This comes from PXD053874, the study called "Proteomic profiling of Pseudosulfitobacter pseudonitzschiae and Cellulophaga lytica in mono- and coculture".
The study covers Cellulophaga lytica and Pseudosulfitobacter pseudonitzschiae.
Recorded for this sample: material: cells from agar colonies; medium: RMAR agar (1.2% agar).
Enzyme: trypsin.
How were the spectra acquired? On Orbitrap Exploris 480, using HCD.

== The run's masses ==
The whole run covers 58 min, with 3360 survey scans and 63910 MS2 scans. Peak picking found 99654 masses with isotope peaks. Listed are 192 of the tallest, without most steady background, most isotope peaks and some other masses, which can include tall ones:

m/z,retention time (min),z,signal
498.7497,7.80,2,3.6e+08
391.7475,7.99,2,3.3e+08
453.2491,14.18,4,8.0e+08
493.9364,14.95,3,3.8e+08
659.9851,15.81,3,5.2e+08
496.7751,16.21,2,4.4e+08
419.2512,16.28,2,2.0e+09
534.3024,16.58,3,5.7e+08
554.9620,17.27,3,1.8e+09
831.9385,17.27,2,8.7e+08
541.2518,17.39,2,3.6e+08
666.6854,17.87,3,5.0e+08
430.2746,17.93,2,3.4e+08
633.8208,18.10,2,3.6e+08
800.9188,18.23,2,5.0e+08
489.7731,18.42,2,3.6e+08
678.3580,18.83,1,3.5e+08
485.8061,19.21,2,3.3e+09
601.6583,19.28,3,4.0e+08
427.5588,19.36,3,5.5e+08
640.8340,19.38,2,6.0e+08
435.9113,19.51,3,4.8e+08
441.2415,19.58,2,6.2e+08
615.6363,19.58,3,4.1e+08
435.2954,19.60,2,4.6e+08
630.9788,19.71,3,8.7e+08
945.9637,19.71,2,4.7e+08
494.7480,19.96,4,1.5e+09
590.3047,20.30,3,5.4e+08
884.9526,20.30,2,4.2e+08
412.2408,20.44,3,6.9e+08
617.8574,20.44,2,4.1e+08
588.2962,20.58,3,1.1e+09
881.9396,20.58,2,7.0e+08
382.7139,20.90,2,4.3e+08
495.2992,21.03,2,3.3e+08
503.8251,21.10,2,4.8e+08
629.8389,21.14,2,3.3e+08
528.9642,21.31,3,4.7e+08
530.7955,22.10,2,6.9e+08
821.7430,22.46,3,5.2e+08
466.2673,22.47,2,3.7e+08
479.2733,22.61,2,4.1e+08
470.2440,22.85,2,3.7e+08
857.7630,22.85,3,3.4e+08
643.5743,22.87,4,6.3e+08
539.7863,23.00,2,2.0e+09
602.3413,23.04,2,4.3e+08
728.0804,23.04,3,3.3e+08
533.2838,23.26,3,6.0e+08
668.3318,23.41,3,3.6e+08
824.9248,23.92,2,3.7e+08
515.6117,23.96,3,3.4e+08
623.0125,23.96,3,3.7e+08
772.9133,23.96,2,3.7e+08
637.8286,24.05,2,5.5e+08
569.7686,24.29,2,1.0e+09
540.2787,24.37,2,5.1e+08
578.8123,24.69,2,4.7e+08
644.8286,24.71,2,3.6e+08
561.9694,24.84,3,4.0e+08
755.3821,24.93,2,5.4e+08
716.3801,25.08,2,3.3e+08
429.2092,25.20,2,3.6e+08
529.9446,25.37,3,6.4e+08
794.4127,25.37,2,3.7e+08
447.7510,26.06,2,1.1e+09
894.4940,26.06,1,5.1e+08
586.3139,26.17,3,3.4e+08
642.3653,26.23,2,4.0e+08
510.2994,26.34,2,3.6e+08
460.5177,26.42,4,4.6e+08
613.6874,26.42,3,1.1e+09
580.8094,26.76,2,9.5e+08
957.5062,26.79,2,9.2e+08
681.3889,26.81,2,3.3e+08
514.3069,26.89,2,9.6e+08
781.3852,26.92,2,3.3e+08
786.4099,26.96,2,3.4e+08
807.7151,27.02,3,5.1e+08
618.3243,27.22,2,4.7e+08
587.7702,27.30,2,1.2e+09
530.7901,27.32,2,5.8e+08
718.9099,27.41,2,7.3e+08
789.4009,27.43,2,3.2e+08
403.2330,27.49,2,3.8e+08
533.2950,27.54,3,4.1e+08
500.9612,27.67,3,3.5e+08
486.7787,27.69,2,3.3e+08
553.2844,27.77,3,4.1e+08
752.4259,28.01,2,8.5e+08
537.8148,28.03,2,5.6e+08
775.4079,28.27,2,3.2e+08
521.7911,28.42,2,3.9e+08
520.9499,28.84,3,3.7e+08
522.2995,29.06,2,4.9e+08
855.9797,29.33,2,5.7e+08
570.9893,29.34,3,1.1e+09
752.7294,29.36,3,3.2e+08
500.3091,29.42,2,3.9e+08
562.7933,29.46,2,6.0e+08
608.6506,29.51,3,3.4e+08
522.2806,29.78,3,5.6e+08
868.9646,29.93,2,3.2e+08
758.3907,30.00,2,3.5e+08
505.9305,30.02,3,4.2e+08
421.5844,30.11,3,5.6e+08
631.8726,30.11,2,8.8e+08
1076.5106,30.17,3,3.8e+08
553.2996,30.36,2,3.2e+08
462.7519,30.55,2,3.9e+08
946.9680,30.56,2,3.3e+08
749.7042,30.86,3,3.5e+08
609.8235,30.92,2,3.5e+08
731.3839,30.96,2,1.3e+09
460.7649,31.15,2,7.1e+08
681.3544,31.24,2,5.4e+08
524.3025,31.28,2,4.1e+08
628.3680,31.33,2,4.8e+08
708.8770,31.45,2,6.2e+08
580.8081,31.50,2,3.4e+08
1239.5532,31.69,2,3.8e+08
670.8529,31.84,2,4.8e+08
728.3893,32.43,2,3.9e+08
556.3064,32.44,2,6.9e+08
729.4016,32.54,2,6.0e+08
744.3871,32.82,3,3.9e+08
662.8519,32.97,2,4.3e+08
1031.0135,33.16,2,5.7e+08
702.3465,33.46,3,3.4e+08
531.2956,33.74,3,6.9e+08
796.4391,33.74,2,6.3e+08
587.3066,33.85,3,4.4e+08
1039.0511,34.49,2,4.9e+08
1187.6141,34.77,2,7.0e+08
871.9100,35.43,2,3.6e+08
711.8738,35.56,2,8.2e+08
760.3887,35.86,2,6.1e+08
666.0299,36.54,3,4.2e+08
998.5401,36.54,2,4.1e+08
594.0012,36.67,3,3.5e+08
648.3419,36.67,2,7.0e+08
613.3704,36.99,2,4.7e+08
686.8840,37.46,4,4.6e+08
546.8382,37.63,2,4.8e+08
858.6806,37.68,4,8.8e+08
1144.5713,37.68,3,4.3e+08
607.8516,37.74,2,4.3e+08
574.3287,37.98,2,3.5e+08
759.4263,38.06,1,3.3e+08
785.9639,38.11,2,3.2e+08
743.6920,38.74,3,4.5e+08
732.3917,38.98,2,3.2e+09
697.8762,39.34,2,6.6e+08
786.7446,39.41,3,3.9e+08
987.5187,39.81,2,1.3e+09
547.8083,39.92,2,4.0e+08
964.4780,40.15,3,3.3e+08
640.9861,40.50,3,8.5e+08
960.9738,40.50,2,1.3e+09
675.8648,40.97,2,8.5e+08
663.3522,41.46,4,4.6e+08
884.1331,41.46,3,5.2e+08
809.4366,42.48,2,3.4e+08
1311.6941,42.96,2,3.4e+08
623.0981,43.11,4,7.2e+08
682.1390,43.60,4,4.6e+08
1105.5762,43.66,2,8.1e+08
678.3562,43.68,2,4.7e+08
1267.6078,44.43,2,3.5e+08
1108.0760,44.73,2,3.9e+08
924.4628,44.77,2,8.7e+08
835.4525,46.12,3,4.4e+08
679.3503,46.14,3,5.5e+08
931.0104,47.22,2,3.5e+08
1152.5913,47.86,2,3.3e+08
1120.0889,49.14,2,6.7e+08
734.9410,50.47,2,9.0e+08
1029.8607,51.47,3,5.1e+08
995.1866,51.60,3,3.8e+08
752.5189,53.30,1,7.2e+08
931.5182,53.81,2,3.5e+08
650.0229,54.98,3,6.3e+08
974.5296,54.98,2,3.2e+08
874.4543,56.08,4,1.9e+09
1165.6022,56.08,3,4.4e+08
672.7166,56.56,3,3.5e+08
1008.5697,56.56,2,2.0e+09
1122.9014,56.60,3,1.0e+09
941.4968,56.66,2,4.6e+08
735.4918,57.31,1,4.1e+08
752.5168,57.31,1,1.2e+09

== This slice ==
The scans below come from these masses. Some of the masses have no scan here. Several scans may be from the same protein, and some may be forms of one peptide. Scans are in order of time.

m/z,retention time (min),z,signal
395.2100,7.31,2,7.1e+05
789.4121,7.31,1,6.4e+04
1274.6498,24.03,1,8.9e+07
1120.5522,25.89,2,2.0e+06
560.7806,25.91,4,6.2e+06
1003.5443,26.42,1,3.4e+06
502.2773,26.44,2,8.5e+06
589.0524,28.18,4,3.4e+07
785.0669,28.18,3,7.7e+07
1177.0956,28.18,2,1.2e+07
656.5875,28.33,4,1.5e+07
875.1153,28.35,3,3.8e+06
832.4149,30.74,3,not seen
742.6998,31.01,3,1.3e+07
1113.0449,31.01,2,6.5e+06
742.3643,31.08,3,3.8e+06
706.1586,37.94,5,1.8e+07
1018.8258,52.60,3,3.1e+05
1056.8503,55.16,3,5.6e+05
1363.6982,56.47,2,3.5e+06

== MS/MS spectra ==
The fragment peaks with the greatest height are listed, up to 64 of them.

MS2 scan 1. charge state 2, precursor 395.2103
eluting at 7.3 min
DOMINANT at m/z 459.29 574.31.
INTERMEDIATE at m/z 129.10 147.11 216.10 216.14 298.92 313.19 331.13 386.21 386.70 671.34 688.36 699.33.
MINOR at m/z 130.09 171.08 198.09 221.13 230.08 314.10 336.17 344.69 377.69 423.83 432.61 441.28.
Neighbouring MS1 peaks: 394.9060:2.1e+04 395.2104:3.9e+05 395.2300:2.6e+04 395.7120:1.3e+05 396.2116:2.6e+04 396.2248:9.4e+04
Assignments: 129.10 (y1-H2O); 130.09 (y1-NH3); 147.11 (y1); 198.09 (b2-H2O); 216.10 (b2); 216.14 (int SK); 230.08 (int ND); 313.19 (int PSK); 314.10 (b3-NH3); 331.13 (b3); 336.17 (y6-NH3^2); 344.69 (y6^2); 386.21 (precursor-H2O^2); 386.70 (precursor-NH3^2); 441.28 (y4-H2O); 459.29 (y4); 574.31 (y5); 671.34 (y6-NH3); 688.36 (y6)
Call: TNDPSKK
Probability correct: 98%
Source protein: fumarylacetoacetase (Celly_2655, F0R9X7)

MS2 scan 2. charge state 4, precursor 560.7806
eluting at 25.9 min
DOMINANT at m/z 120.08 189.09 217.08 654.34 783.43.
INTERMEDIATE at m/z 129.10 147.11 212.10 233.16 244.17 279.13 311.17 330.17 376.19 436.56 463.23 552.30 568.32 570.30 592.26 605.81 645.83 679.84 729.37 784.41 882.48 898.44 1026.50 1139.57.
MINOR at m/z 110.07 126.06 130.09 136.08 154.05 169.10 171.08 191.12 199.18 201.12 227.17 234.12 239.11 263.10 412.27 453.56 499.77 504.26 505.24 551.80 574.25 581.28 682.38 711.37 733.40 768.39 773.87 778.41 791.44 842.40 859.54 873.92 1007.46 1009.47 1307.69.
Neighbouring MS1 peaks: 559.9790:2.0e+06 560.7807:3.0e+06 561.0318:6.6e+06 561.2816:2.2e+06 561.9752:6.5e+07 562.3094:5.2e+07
Assignments: 110.07 (immonium H); 120.08 (immonium F); 129.10 (y1-H2O); 130.09 (y1-NH3); 147.11 (y1); 169.10 (int PA); 189.09 (a2); 212.10 (int NP); 217.08 (b2); 263.10 (int FD); 330.17 (b3); 376.19 (int IFD); 412.27 (y3); 436.56 (y11^3); 505.24 (y8-NH3^2); 570.30 (y9^2); 574.25 (b5-H2O); 592.26 (b5); 605.81 (y10^2); 645.83 (y11-NH3^2); 654.34 (y11^2); 711.37 (y12^2); 768.39 (y13^2); 784.41 (y6); 873.92 (y15-NH3^2); 898.44 (y7); 1009.47 (y8-NH3); 1026.50 (y8); 1139.57 (y9); 1307.69 (y11)
Call: SEIFDINNPALQNNEEHKK
Probability correct: 99%
Source protein: fumarylacetoacetase (Celly_2655, F0R9X7)

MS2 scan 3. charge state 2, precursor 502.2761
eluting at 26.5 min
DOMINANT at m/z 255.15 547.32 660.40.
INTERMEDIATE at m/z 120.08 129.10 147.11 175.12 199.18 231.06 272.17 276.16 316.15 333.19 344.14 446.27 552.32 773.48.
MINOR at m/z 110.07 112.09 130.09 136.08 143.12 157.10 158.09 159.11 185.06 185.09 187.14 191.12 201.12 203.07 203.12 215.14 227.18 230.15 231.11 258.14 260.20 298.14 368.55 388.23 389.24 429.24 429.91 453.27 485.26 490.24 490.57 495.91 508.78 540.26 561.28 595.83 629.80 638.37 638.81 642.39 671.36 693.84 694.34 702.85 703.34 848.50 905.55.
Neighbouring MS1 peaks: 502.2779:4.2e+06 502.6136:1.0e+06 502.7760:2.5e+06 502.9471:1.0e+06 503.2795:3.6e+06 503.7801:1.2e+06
Assignments: 112.09 (immonium R-NH3); 158.09 (y1-NH3); 175.12 (y1); 187.14 (int IT-CO); 199.18 (int II-CO); 203.07 (a2); 215.14 (int IT); 227.18 (int II); 231.06 (b2); 316.15 (a3); 333.19 (y3); 344.14 (b3); 446.27 (y4); 540.26 (b5-H2O); 547.32 (y5); 642.39 (y6-H2O); 660.40 (y6); 671.36 (b6); 773.48 (y7)
Call: DDIITIGTR
Probability correct: 99%
Source protein: fumarylacetoacetase (Celly_2655, F0R9X7)

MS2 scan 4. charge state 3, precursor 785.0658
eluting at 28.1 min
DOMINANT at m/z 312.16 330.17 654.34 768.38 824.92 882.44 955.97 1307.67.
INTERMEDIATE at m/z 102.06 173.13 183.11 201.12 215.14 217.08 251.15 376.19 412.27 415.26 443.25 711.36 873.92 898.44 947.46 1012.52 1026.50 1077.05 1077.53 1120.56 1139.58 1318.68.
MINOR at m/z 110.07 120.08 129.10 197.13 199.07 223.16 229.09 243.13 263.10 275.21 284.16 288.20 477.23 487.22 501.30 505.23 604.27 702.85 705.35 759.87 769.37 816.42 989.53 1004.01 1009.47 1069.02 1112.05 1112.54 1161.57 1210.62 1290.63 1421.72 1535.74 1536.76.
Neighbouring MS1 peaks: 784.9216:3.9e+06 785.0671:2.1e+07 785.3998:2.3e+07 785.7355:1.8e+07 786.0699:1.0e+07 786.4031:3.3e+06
Against scan 2, the neutral mass is about 113.08 Da heavier. Shared peaks include scan 2's y3, y7, y8, y9, y11, y11^2, y12^2 and y13^2. Shifted by that mass: that scan's b2 to 330.17 (b3 here), b3 to 443.25 (b4 here), b5 to 705.35 (b6 here).
Assignments: 102.06 (immonium E); 110.07 (immonium H); 120.08 (immonium F); 129.10 (y1-H2O); 173.13 (a2); 183.11 (b2-H2O); 199.07 (int SE-H2O); 201.12 (b2); 215.14 (int EI-CO); 217.08 (int SE); 229.09 (int NN); 243.13 (int EI); 263.10 (int FD); 275.21 (y2); 312.16 (b3-H2O); 330.17 (b3); 376.19 (int IFD); 412.27 (y3); 415.26 (a4); 443.25 (b4); 477.23 (int SEIF); 505.23 (int EIFD); 654.34 (y11^2); 702.85 (y12-NH3^2); 705.35 (b6); 711.36 (y12^2); 759.87 (y13-NH3^2); 768.38 (y13^2); 816.42 (y14-NH3^2); 824.92 (y14^2); 873.92 (y15-NH3^2); 882.44 (y15^2); 898.44 (y7); 947.46 (y16-NH3^2); 955.97 (y16^2); 1004.01 (y17-NH3^2); 1009.47 (y8-NH3); 1012.52 (y17^2); 1026.50 (y8); 1077.05 (y18^2); 1120.56 (y19^2); 1139.58 (y9); 1210.62 (y10); 1290.63 (y11-NH3); 1307.67 (y11); 1421.72 (y12)
Call: ISEIFDINNPALQNNEEHKK
Probability correct: 99%
Source protein: fumarylacetoacetase (Celly_2655, F0R9X7)

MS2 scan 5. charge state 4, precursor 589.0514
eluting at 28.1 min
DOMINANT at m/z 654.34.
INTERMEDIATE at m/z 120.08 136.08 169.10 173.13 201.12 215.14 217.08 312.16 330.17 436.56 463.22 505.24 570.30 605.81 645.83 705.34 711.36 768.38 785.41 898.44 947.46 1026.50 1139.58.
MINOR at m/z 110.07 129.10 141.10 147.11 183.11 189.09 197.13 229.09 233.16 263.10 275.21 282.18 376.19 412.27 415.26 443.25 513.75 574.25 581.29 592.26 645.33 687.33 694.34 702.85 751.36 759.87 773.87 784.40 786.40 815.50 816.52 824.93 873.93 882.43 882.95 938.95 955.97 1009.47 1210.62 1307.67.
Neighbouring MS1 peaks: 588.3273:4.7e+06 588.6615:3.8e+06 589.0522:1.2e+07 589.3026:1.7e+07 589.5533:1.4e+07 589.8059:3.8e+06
Same neutral mass as scan 4, at another charge and at about the same time. Shared peaks include scan 4's y10, y11, y11^2, y12^2, y13^2, y14^2, y15^2 and y16^2.
Assignments: 110.07 (immonium H); 120.08 (immonium F); 129.10 (y1-H2O); 141.10 (int PA-CO); 147.11 (y1); 169.10 (int PA); 173.13 (a2); 183.11 (b2-H2O); 189.09 (int SE-CO); 201.12 (b2); 217.08 (int SE); 229.09 (int NN); 263.10 (int FD); 275.21 (y2); 282.18 (int PAL); 312.16 (b3-H2O); 330.17 (b3); 376.19 (int IFD); 412.27 (y3); 415.26 (a4); 436.56 (y11^3); 443.25 (b4); 505.24 (y8-NH3^2); 513.75 (y8^2); 570.30 (y9^2); 605.81 (y10^2); 645.83 (y11-NH3^2); 654.34 (y11^2); 687.33 (b6-H2O); 702.85 (y12-NH3^2); 705.34 (b6); 711.36 (y12^2); 759.87 (y13-NH3^2); 768.38 (y13^2); 784.40 (y6); 824.93 (y14^2); 873.93 (y15-NH3^2); 882.43 (y15^2); 898.44 (y7); 947.46 (y16-NH3^2); 955.97 (y16^2); 1009.47 (y8-NH3); 1026.50 (y8); 1139.58 (y9); 1210.62 (y10); 1307.67 (y11)
Call: ISEIFDINNPALQNNEEHKK
Probability correct: 99%
Source protein: fumarylacetoacetase (Celly_2655, F0R9X7)

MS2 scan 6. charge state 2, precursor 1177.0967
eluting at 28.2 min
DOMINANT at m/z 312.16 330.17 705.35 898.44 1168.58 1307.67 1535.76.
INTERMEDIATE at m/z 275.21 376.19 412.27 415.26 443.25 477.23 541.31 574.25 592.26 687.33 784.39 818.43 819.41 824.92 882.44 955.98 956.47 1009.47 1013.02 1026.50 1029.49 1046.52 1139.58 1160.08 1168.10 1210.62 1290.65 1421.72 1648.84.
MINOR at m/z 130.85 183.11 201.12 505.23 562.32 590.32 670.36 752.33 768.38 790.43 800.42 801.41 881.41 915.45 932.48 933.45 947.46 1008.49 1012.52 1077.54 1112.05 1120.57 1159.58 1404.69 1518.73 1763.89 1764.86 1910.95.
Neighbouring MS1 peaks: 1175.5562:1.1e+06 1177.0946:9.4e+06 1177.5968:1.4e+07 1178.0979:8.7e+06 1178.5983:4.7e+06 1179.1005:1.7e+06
Same neutral mass as scan 5, at another charge and at about the same time. Recurring here: that scan's y8, y9, y10, y11, y13^2, y14^2, y15^2 and y16^2.
Assignments: 183.11 (b2-H2O); 201.12 (b2); 275.21 (y2); 312.16 (b3-H2O); 330.17 (b3); 376.19 (int IFD); 412.27 (y3); 415.26 (a4); 443.25 (b4); 477.23 (int SEIF); 505.23 (int EIFD); 541.31 (y4); 562.32 (a5); 590.32 (b5); 670.36 (y5); 687.33 (b6-H2O); 705.35 (b6); 768.38 (y13^2); 784.39 (y6); 790.43 (a7); 800.42 (b7-H2O); 818.43 (b7); 824.92 (y14^2); 881.41 (y7-NH3); 882.44 (y15^2); 898.44 (y7); 915.45 (b8-NH3); 932.48 (b8); 947.46 (y16-NH3^2); 955.98 (y16^2); 956.47 (y16^2 13C); 1008.49 (y8-H2O); 1009.47 (y8-NH3); 1012.52 (y17^2); 1013.02 (y17^2 13C); 1026.50 (y8); 1029.49 (b9-NH3); 1046.52 (b9); 1120.57 (y19^2); 1139.58 (y9); 1168.10 (precursor-H2O^2); 1168.58 (precursor-NH3^2); 1210.62 (y10); 1290.65 (y11-NH3); 1307.67 (y11); 1404.69 (y12-NH3); 1421.72 (y12); 1518.73 (y13-NH3); 1535.76 (y13); 1648.84 (y14); 1763.89 (y15); 1910.95 (y16)
Call: ISEIFDINNPALQNNEEHKK
Probability correct: 99%
Source protein: fumarylacetoacetase (Celly_2655, F0R9X7)

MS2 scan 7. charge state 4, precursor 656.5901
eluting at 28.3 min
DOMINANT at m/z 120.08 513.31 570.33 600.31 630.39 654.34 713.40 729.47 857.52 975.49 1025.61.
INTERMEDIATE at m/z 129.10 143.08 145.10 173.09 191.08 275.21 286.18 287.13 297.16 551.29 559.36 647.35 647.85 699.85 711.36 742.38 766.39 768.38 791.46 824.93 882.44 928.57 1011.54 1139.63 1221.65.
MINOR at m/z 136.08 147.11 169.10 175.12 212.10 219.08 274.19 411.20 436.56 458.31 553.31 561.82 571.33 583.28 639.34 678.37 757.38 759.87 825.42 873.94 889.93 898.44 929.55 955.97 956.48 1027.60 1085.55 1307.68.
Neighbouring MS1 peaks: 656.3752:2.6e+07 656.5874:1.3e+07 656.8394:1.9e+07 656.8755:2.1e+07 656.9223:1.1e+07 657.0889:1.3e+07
Against scan 6, this peptide measures about 270.15 Da heavier. Recurring here: scan 6's y2, y7, y11, y13^2, y14^2, y15^2 and y16^2. Shifted by that mass: scan 6's b3 to 600.31 (b5 here), b4 to 713.40 (b6 here), b6 to 975.49 (b8 here).
Assignments: 120.08 (immonium F); 129.10 (y1-H2O); 147.11 (y1); 275.21 (y2); 436.56 (y11^3); 583.28 (b5-NH3); 600.31 (b5); 654.34 (y11^2); 711.36 (y12^2); 713.40 (b6); 759.87 (y13-NH3^2); 766.39 (y6-H2O); 768.38 (y13^2); 824.93 (y14^2); 873.94 (y15-NH3^2); 882.44 (y15^2); 898.44 (y7); 955.97 (y16^2); 975.49 (b8); 1307.68 (y11)
Call: NRISEIFDINNPALQNNEEHKK
Probability correct: 90%
Source protein: fumarylacetoacetase (Celly_2655, F0R9X7)
Likely co-fragmented peptide: TANPAQVATAIVR, 2+, precursor 656.37. Ions: 173.09 (b2); 175.12 (y1); 274.19 (y2); 287.13 (b3); 458.31 (y4); 559.36 (y5); 630.39 (y6); 729.47 (y7); 857.52 (y8); 1025.61 (y10)

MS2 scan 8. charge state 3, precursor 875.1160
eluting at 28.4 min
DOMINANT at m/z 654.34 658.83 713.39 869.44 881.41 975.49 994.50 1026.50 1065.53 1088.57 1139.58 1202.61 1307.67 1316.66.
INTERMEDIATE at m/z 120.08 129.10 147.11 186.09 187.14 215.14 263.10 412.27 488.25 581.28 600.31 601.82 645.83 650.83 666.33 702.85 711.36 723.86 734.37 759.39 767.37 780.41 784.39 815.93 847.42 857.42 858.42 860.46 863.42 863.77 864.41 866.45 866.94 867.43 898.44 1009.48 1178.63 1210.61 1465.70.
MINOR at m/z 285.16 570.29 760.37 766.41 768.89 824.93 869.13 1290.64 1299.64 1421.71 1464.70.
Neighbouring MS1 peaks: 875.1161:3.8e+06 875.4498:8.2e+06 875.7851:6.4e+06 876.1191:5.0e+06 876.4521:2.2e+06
Same neutral mass as scan 7, in a different charge state and at about the same time. Recurring here: scan 7's b6, b8, y1, y7, y11, y11^2, y12^2 and y14^2.
Assignments: 120.08 (immonium F); 129.10 (y1-H2O); 147.11 (y1); 263.10 (int FD); 412.27 (y3); 488.25 (b8^2); 570.29 (y9^2); 600.31 (b5); 601.82 (b10^2); 645.83 (y11-NH3^2); 654.34 (y11^2); 658.83 (b11^2); 702.85 (y12-NH3^2); 711.36 (y12^2); 713.39 (b6); 734.37 (b13-NH3^2); 767.37 (y6-NH3); 784.39 (y6); 815.93 (y14-H2O^2); 824.93 (y14^2); 860.46 (b7); 869.44 (precursor-NH3^3); 881.41 (y7-NH3); 898.44 (y7); 975.49 (b8); 1009.48 (y8-NH3); 1026.50 (y8); 1088.57 (b9); 1139.58 (y9); 1202.61 (b10); 1210.61 (y10); 1290.64 (y11-NH3); 1299.64 (b11-NH3); 1307.67 (y11); 1316.66 (b11); 1421.71 (y12)
Call: NRISEIFDINNPALQNNEEHKK
Probability correct: 99%
Source protein: fumarylacetoacetase (Celly_2655, F0R9X7)

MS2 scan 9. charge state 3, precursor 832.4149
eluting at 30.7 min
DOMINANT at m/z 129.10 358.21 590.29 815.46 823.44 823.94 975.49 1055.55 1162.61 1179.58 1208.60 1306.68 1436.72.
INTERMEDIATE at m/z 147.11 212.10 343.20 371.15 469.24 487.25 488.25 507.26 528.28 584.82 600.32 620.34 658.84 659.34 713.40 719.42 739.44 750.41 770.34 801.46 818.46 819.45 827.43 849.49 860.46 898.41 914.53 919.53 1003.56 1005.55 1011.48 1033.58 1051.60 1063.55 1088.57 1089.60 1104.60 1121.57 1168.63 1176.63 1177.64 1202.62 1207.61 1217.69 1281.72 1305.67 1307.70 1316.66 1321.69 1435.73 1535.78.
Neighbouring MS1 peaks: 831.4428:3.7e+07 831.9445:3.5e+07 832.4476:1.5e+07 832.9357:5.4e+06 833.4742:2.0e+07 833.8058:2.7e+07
Relative to scan 8, the neutral mass is about 128.10 Da lighter. Shared peaks include that scan's b7, b8, b8^2, b9, b10, b11, b11^2 and y1. Moved by the same mass, divided by the ion's charge: scan 8's y7 to 770.34 (y6 here), y8 to 898.41 (y7 here), y9 to 1011.48 (y8 here), y11 to 1179.58 (y10 here), y11^2 to 590.29 (y10^2 here).
Assignments: 129.10 (y1-H2O); 147.11 (y1); 488.25 (b8^2); 590.29 (y10^2); 600.32 (b5); 658.84 (b11^2); 713.40 (b6); 770.34 (y6); 860.46 (b7); 898.41 (y7); 975.49 (b8); 1011.48 (y8); 1088.57 (b9); 1179.58 (y10); 1202.62 (b10); 1316.66 (b11)
Call: NRISEIFDINNPALQNNEEHK
Probability correct: 99%
Source protein: fumarylacetoacetase (Celly_2655, F0R9X7)

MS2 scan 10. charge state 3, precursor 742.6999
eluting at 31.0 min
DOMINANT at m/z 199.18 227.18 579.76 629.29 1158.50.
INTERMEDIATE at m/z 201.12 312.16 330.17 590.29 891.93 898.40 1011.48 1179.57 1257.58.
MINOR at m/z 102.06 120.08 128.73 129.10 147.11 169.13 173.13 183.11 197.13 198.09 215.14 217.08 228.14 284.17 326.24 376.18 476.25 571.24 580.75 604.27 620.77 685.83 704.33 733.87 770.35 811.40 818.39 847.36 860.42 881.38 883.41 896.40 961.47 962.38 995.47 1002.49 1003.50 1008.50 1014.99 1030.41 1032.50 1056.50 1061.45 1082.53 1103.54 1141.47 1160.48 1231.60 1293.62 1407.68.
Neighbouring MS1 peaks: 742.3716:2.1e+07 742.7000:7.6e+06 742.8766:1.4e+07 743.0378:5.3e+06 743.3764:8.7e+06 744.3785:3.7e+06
Assignments: 102.06 (immonium E); 120.08 (immonium F); 129.10 (y1-H2O); 147.11 (y1); 173.13 (a2); 183.11 (b2-H2O); 201.12 (b2); 284.17 (y2); 312.16 (b3-H2O); 330.17 (b3); 376.18 (int IFD); 590.29 (y10^2); 704.33 (y12^2); 770.35 (y6); 818.39 (y14^2); 881.38 (y7-NH3); 883.41 (y15-NH3^2); 891.93 (y15^2); 898.40 (y7); 1011.48 (y8); 1056.50 (y18^2); 1082.53 (y9); 1179.57 (y10); 1293.62 (y11); 1407.68 (y12)
Call: ISEIFDINNPALQNNEEHK picked at isotope +1
Probability correct: 99%
Source protein: fumarylacetoacetase (Celly_2655, F0R9X7)

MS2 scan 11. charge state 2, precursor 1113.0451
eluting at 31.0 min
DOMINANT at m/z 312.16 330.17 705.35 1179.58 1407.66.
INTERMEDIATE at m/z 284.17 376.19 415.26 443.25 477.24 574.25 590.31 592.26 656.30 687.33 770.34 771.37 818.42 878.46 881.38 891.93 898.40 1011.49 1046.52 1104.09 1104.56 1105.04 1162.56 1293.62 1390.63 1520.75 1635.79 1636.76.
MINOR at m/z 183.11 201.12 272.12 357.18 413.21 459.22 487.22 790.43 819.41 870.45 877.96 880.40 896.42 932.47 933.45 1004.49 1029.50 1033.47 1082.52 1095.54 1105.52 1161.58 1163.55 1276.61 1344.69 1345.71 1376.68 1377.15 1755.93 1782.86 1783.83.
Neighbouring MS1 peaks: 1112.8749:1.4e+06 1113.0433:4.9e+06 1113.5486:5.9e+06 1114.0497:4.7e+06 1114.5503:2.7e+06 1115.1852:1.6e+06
Against scan 4, the neutral mass is about 128.10 Da lighter. The peaks in common include that scan's b2, b3, b4 and b6. Moved by the same mass: scan 4's y3 to 284.17 (y2 here), y7 to 770.34 (y6 here), y8 to 898.40 (y7 here), y9 to 1011.49 (y8 here), y10 to 1082.52 (y9 here).
Assignments: 183.11 (b2-H2O); 201.12 (b2); 284.17 (y2); 312.16 (b3-H2O); 330.17 (b3); 376.19 (int IFD); 413.21 (y3); 415.26 (a4); 443.25 (b4); 477.24 (int SEIF); 590.31 (b5); 656.30 (y5); 687.33 (b6-H2O); 705.35 (b6); 770.34 (y6); 790.43 (a7); 818.42 (b7); 880.40 (y7-H2O); 881.38 (y7-NH3); 891.93 (y15^2); 898.40 (y7); 932.47 (b8); 1011.49 (y8); 1029.50 (b9-NH3); 1046.52 (b9); 1082.52 (y9); 1161.58 (y10-H2O); 1162.56 (y10-NH3); 1179.58 (y10); 1276.61 (y11-NH3); 1293.62 (y11); 1390.63 (y12-NH3); 1407.66 (y12); 1520.75 (y13); 1635.79 (y14); 1782.86 (y15)
Call: ISEIFDINNPALQNNEEHK
Probability correct: 99%
Source protein: fumarylacetoacetase (Celly_2655, F0R9X7)

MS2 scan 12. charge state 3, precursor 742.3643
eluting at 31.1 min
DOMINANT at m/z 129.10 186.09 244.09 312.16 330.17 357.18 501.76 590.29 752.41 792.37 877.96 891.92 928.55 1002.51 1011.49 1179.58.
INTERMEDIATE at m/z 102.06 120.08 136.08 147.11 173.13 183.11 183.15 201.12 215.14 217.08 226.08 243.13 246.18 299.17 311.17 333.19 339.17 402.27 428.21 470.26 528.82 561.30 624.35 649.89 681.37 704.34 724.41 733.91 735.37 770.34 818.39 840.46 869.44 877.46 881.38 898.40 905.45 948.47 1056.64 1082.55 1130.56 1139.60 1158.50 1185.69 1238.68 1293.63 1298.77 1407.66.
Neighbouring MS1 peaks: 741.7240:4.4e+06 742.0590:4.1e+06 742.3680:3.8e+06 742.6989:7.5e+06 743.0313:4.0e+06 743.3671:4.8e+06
The same neutral mass as scan 11, at another charge and at about the same time. Recurring here: that scan's b3, y6, y7, y8, y10, y11, y12 and y15^2.
Assignments: 102.06 (immonium E); 120.08 (immonium F); 129.10 (y1-H2O); 147.11 (y1); 173.13 (a2); 183.11 (b2-H2O); 201.12 (b2); 312.16 (b3-H2O); 330.17 (b3); 590.29 (y10^2); 704.34 (y12^2); 770.34 (y6); 818.39 (y14^2); 881.38 (y7-NH3); 891.92 (y15^2); 898.40 (y7); 948.47 (y16^2); 1011.49 (y8); 1179.58 (y10); 1293.63 (y11); 1407.66 (y12)
Call: ISEIFDINNPALQNNEEHK
Probability correct: 90%
Source protein: fumarylacetoacetase (Celly_2655, F0R9X7)

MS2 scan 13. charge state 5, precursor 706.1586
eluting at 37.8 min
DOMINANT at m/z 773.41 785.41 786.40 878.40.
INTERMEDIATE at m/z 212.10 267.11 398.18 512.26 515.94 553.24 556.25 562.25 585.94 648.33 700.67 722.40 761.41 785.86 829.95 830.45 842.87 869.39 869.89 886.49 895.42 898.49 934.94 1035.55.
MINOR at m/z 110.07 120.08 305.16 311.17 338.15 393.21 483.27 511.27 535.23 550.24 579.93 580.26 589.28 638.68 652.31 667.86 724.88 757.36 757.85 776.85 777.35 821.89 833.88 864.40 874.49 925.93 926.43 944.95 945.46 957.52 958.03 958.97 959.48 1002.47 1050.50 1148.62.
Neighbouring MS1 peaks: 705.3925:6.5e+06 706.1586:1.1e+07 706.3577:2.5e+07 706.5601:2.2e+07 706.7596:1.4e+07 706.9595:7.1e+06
Assignments: 110.07 (immonium H); 120.08 (immonium F); 212.10 (int PN); 267.11 (b2); 338.15 (b3); 393.21 (y7^2); 398.18 (int PNW); 511.27 (int LPNW); 515.94 (y13^3); 535.23 (b5-H2O); 550.24 (int MFRD); 553.24 (b5); 562.25 (b15^3); 585.94 (b16^3); 589.28 (y5); 648.33 (int PNWLH); 652.31 (b6); 667.86 (y11^2); 724.88 (y12^2); 761.41 (int PNWLHI); 773.41 (y13^2); 776.85 (b14-H2O^2); 777.35 (b14-NH3^2); 785.41 (y7); 785.86 (b14^2); 829.95 (y14^2); 830.45 (y14^2 13C); 833.88 (b15-H2O^2); 842.87 (b15^2); 869.39 (b16-H2O^2); 869.89 (b16-NH3^2); 878.40 (b16^2); 886.49 (y15^2); 898.49 (y8); 925.93 (b17-H2O^2); 926.43 (b17-NH3^2); 934.94 (b17^2); 1035.55 (y9)
Call: EHATNVGTMFRDPNNALLPNWLHIPVGYHGR
Probability correct: 99%
Source protein: fumarylacetoacetase (Celly_2655, F0R9X7)

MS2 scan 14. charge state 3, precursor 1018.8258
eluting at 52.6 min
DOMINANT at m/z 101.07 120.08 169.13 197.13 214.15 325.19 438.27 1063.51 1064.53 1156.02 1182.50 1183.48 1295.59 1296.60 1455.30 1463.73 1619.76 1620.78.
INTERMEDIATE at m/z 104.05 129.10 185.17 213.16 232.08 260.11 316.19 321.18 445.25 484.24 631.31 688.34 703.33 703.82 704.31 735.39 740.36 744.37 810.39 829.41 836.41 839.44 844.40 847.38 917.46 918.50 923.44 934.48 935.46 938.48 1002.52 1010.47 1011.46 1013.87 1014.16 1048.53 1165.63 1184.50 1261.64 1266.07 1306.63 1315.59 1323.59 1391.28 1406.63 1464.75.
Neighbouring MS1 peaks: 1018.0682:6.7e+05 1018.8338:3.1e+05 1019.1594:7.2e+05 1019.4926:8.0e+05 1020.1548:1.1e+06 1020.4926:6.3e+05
Assignments: 101.07 (immonium Q); 104.05 (immonium M); 120.08 (immonium F); 129.10 (y1-H2O); 185.17 (a2); 213.16 (b2); 321.18 (y3); 325.19 (int PVQ); 438.27 (int QLPV); 484.24 (y4); 631.31 (y5); 688.34 (b6-H2O); 703.33 (y12-H2O^2); 703.82 (y12-NH3^2); 810.39 (y14^2); 847.38 (y7); 917.46 (b8-NH3); 934.48 (b8); 1063.51 (b9); 1182.50 (y10); 1295.59 (y11); 1296.60 (y11 13C); 1406.63 (y12-NH3); 1619.76 (y14)
Call: VLFTMNEVEMQLPVQIGDYTDFYSSK
Probability correct: 90%
Source protein: fumarylacetoacetase (Celly_2655, F0R9X7)

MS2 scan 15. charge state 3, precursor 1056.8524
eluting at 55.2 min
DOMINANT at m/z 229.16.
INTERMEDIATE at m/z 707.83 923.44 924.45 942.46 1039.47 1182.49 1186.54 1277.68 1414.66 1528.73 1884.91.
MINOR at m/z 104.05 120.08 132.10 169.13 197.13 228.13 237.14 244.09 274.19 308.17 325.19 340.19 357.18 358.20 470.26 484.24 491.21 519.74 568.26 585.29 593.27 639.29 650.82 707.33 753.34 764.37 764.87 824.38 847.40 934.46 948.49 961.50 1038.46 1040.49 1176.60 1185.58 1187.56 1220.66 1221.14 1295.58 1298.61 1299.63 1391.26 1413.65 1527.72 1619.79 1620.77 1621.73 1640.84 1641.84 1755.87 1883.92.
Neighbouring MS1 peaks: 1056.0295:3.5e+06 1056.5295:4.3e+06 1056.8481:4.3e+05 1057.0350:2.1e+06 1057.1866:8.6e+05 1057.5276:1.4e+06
Assignments: 104.05 (immonium M); 120.08 (immonium F); 484.24 (y4); 639.29 (y11-H2O^2); 753.34 (y13-NH3^2); 847.40 (y7); 948.49 (b8); 1176.60 (b10); 1182.49 (y10); 1295.58 (y11); 1527.72 (y26^2); 1619.79 (y14)
Call: IVLFTMNEVEMQLPVQIGDYTDFYSSK picked at isotope +1
Probability correct: 80%
Source protein: fumarylacetoacetase (Celly_2655, F0R9X7), if the peptide is right

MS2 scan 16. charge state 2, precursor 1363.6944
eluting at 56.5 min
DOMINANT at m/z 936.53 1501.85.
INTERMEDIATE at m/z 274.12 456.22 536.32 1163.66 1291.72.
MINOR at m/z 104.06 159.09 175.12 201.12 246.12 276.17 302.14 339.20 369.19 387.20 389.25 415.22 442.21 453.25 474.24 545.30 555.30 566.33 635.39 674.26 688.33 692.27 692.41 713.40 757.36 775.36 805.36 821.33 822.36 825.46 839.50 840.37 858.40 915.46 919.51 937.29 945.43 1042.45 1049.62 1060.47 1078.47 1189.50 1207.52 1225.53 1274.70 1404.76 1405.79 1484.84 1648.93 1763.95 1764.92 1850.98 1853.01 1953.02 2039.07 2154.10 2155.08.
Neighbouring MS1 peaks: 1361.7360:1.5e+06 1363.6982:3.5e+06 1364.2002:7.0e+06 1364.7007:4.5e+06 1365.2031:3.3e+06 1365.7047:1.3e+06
Assignments: 159.09 (immonium W); 175.12 (y1); 201.12 (int IS); 246.12 (a2); 274.12 (b2); 276.17 (y2); 302.14 (int SVD); 339.20 (int PIQ); 369.19 (b3-H2O); 387.20 (b3); 389.25 (y3); 415.22 (int ISVD); 453.25 (int PIQN); 456.22 (b4-H2O); 474.24 (b4); 536.32 (y4); 555.30 (b5-H2O); 566.33 (int PIQNI); 635.39 (y5); 688.33 (b6); 692.41 (y6); 757.36 (b7-H2O); 775.36 (b7); 858.40 (b8-H2O); 936.53 (y8); 945.43 (b9-H2O); 1049.62 (y9); 1078.47 (b10); 1163.66 (y10); 1207.52 (b11-H2O); 1225.53 (b11); 1274.70 (y11-NH3); 1291.72 (y11); 1484.84 (y13-NH3); 1501.85 (y13); 1648.93 (y14); 1763.95 (y15); 1850.98 (y16); 2039.07 (y18); 2154.10 (y19)
Call: SWISVDSTSDFPIQNIPFGVFLTR
Probability correct: 99%
Source protein: fumarylacetoacetase (Celly_2655, F0R9X7)

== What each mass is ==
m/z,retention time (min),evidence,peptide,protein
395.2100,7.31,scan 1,TNDPSKK,fumarylacetoacetase (F0R9X7)
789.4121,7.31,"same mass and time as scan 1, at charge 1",TNDPSKK,fumarylacetoacetase (F0R9X7)
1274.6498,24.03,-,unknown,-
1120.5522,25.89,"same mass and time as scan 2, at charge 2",SEIFDINNPALQNNEEHKK,fumarylacetoacetase (F0R9X7)
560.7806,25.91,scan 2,SEIFDINNPALQNNEEHKK,fumarylacetoacetase (F0R9X7)
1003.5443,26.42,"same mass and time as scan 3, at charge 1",DDIITIGTR,fumarylacetoacetase (F0R9X7)
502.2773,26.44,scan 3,DDIITIGTR,fumarylacetoacetase (F0R9X7)
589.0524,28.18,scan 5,ISEIFDINNPALQNNEEHKK,fumarylacetoacetase (F0R9X7)
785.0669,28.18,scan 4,ISEIFDINNPALQNNEEHKK,fumarylacetoacetase (F0R9X7)
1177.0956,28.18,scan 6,ISEIFDINNPALQNNEEHKK,fumarylacetoacetase (F0R9X7)
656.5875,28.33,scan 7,NRISEIFDINNPALQNNEEHKK,fumarylacetoacetase (F0R9X7)
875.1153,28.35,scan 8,NRISEIFDINNPALQNNEEHKK,fumarylacetoacetase (F0R9X7)
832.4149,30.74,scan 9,NRISEIFDINNPALQNNEEHK,fumarylacetoacetase (F0R9X7)
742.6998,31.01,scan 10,ISEIFDINNPALQNNEEHK picked at isotope +1,fumarylacetoacetase (F0R9X7)
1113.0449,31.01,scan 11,ISEIFDINNPALQNNEEHK,fumarylacetoacetase (F0R9X7)
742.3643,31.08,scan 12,ISEIFDINNPALQNNEEHK,fumarylacetoacetase (F0R9X7)
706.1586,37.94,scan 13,EHATNVGTMFRDPNNALLPNWLHIPVGYHGR,fumarylacetoacetase (F0R9X7)
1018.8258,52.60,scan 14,VLFTMNEVEMQLPVQIGDYTDFYSSK,fumarylacetoacetase (F0R9X7)
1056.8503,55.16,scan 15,IVLFTMNEVEMQLPVQIGDYTDFYSSK picked at isotope +1 (uncertain),"fumarylacetoacetase (F0R9X7), if the peptide is right"
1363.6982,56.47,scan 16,SWISVDSTSDFPIQNIPFGVFLTR,fumarylacetoacetase (F0R9X7)

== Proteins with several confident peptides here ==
- Scans 1, 2, 3, 4, 5, 6, 7, 8, 9, 10, 11, 12, 13, 14 and 16: 10 peptides of fumarylacetoacetase (Celly_2655, F0R9X7). These scans cover residues 5-44, 92-113 and 115-171 of its 427 residues. Scan 15 may belong here too.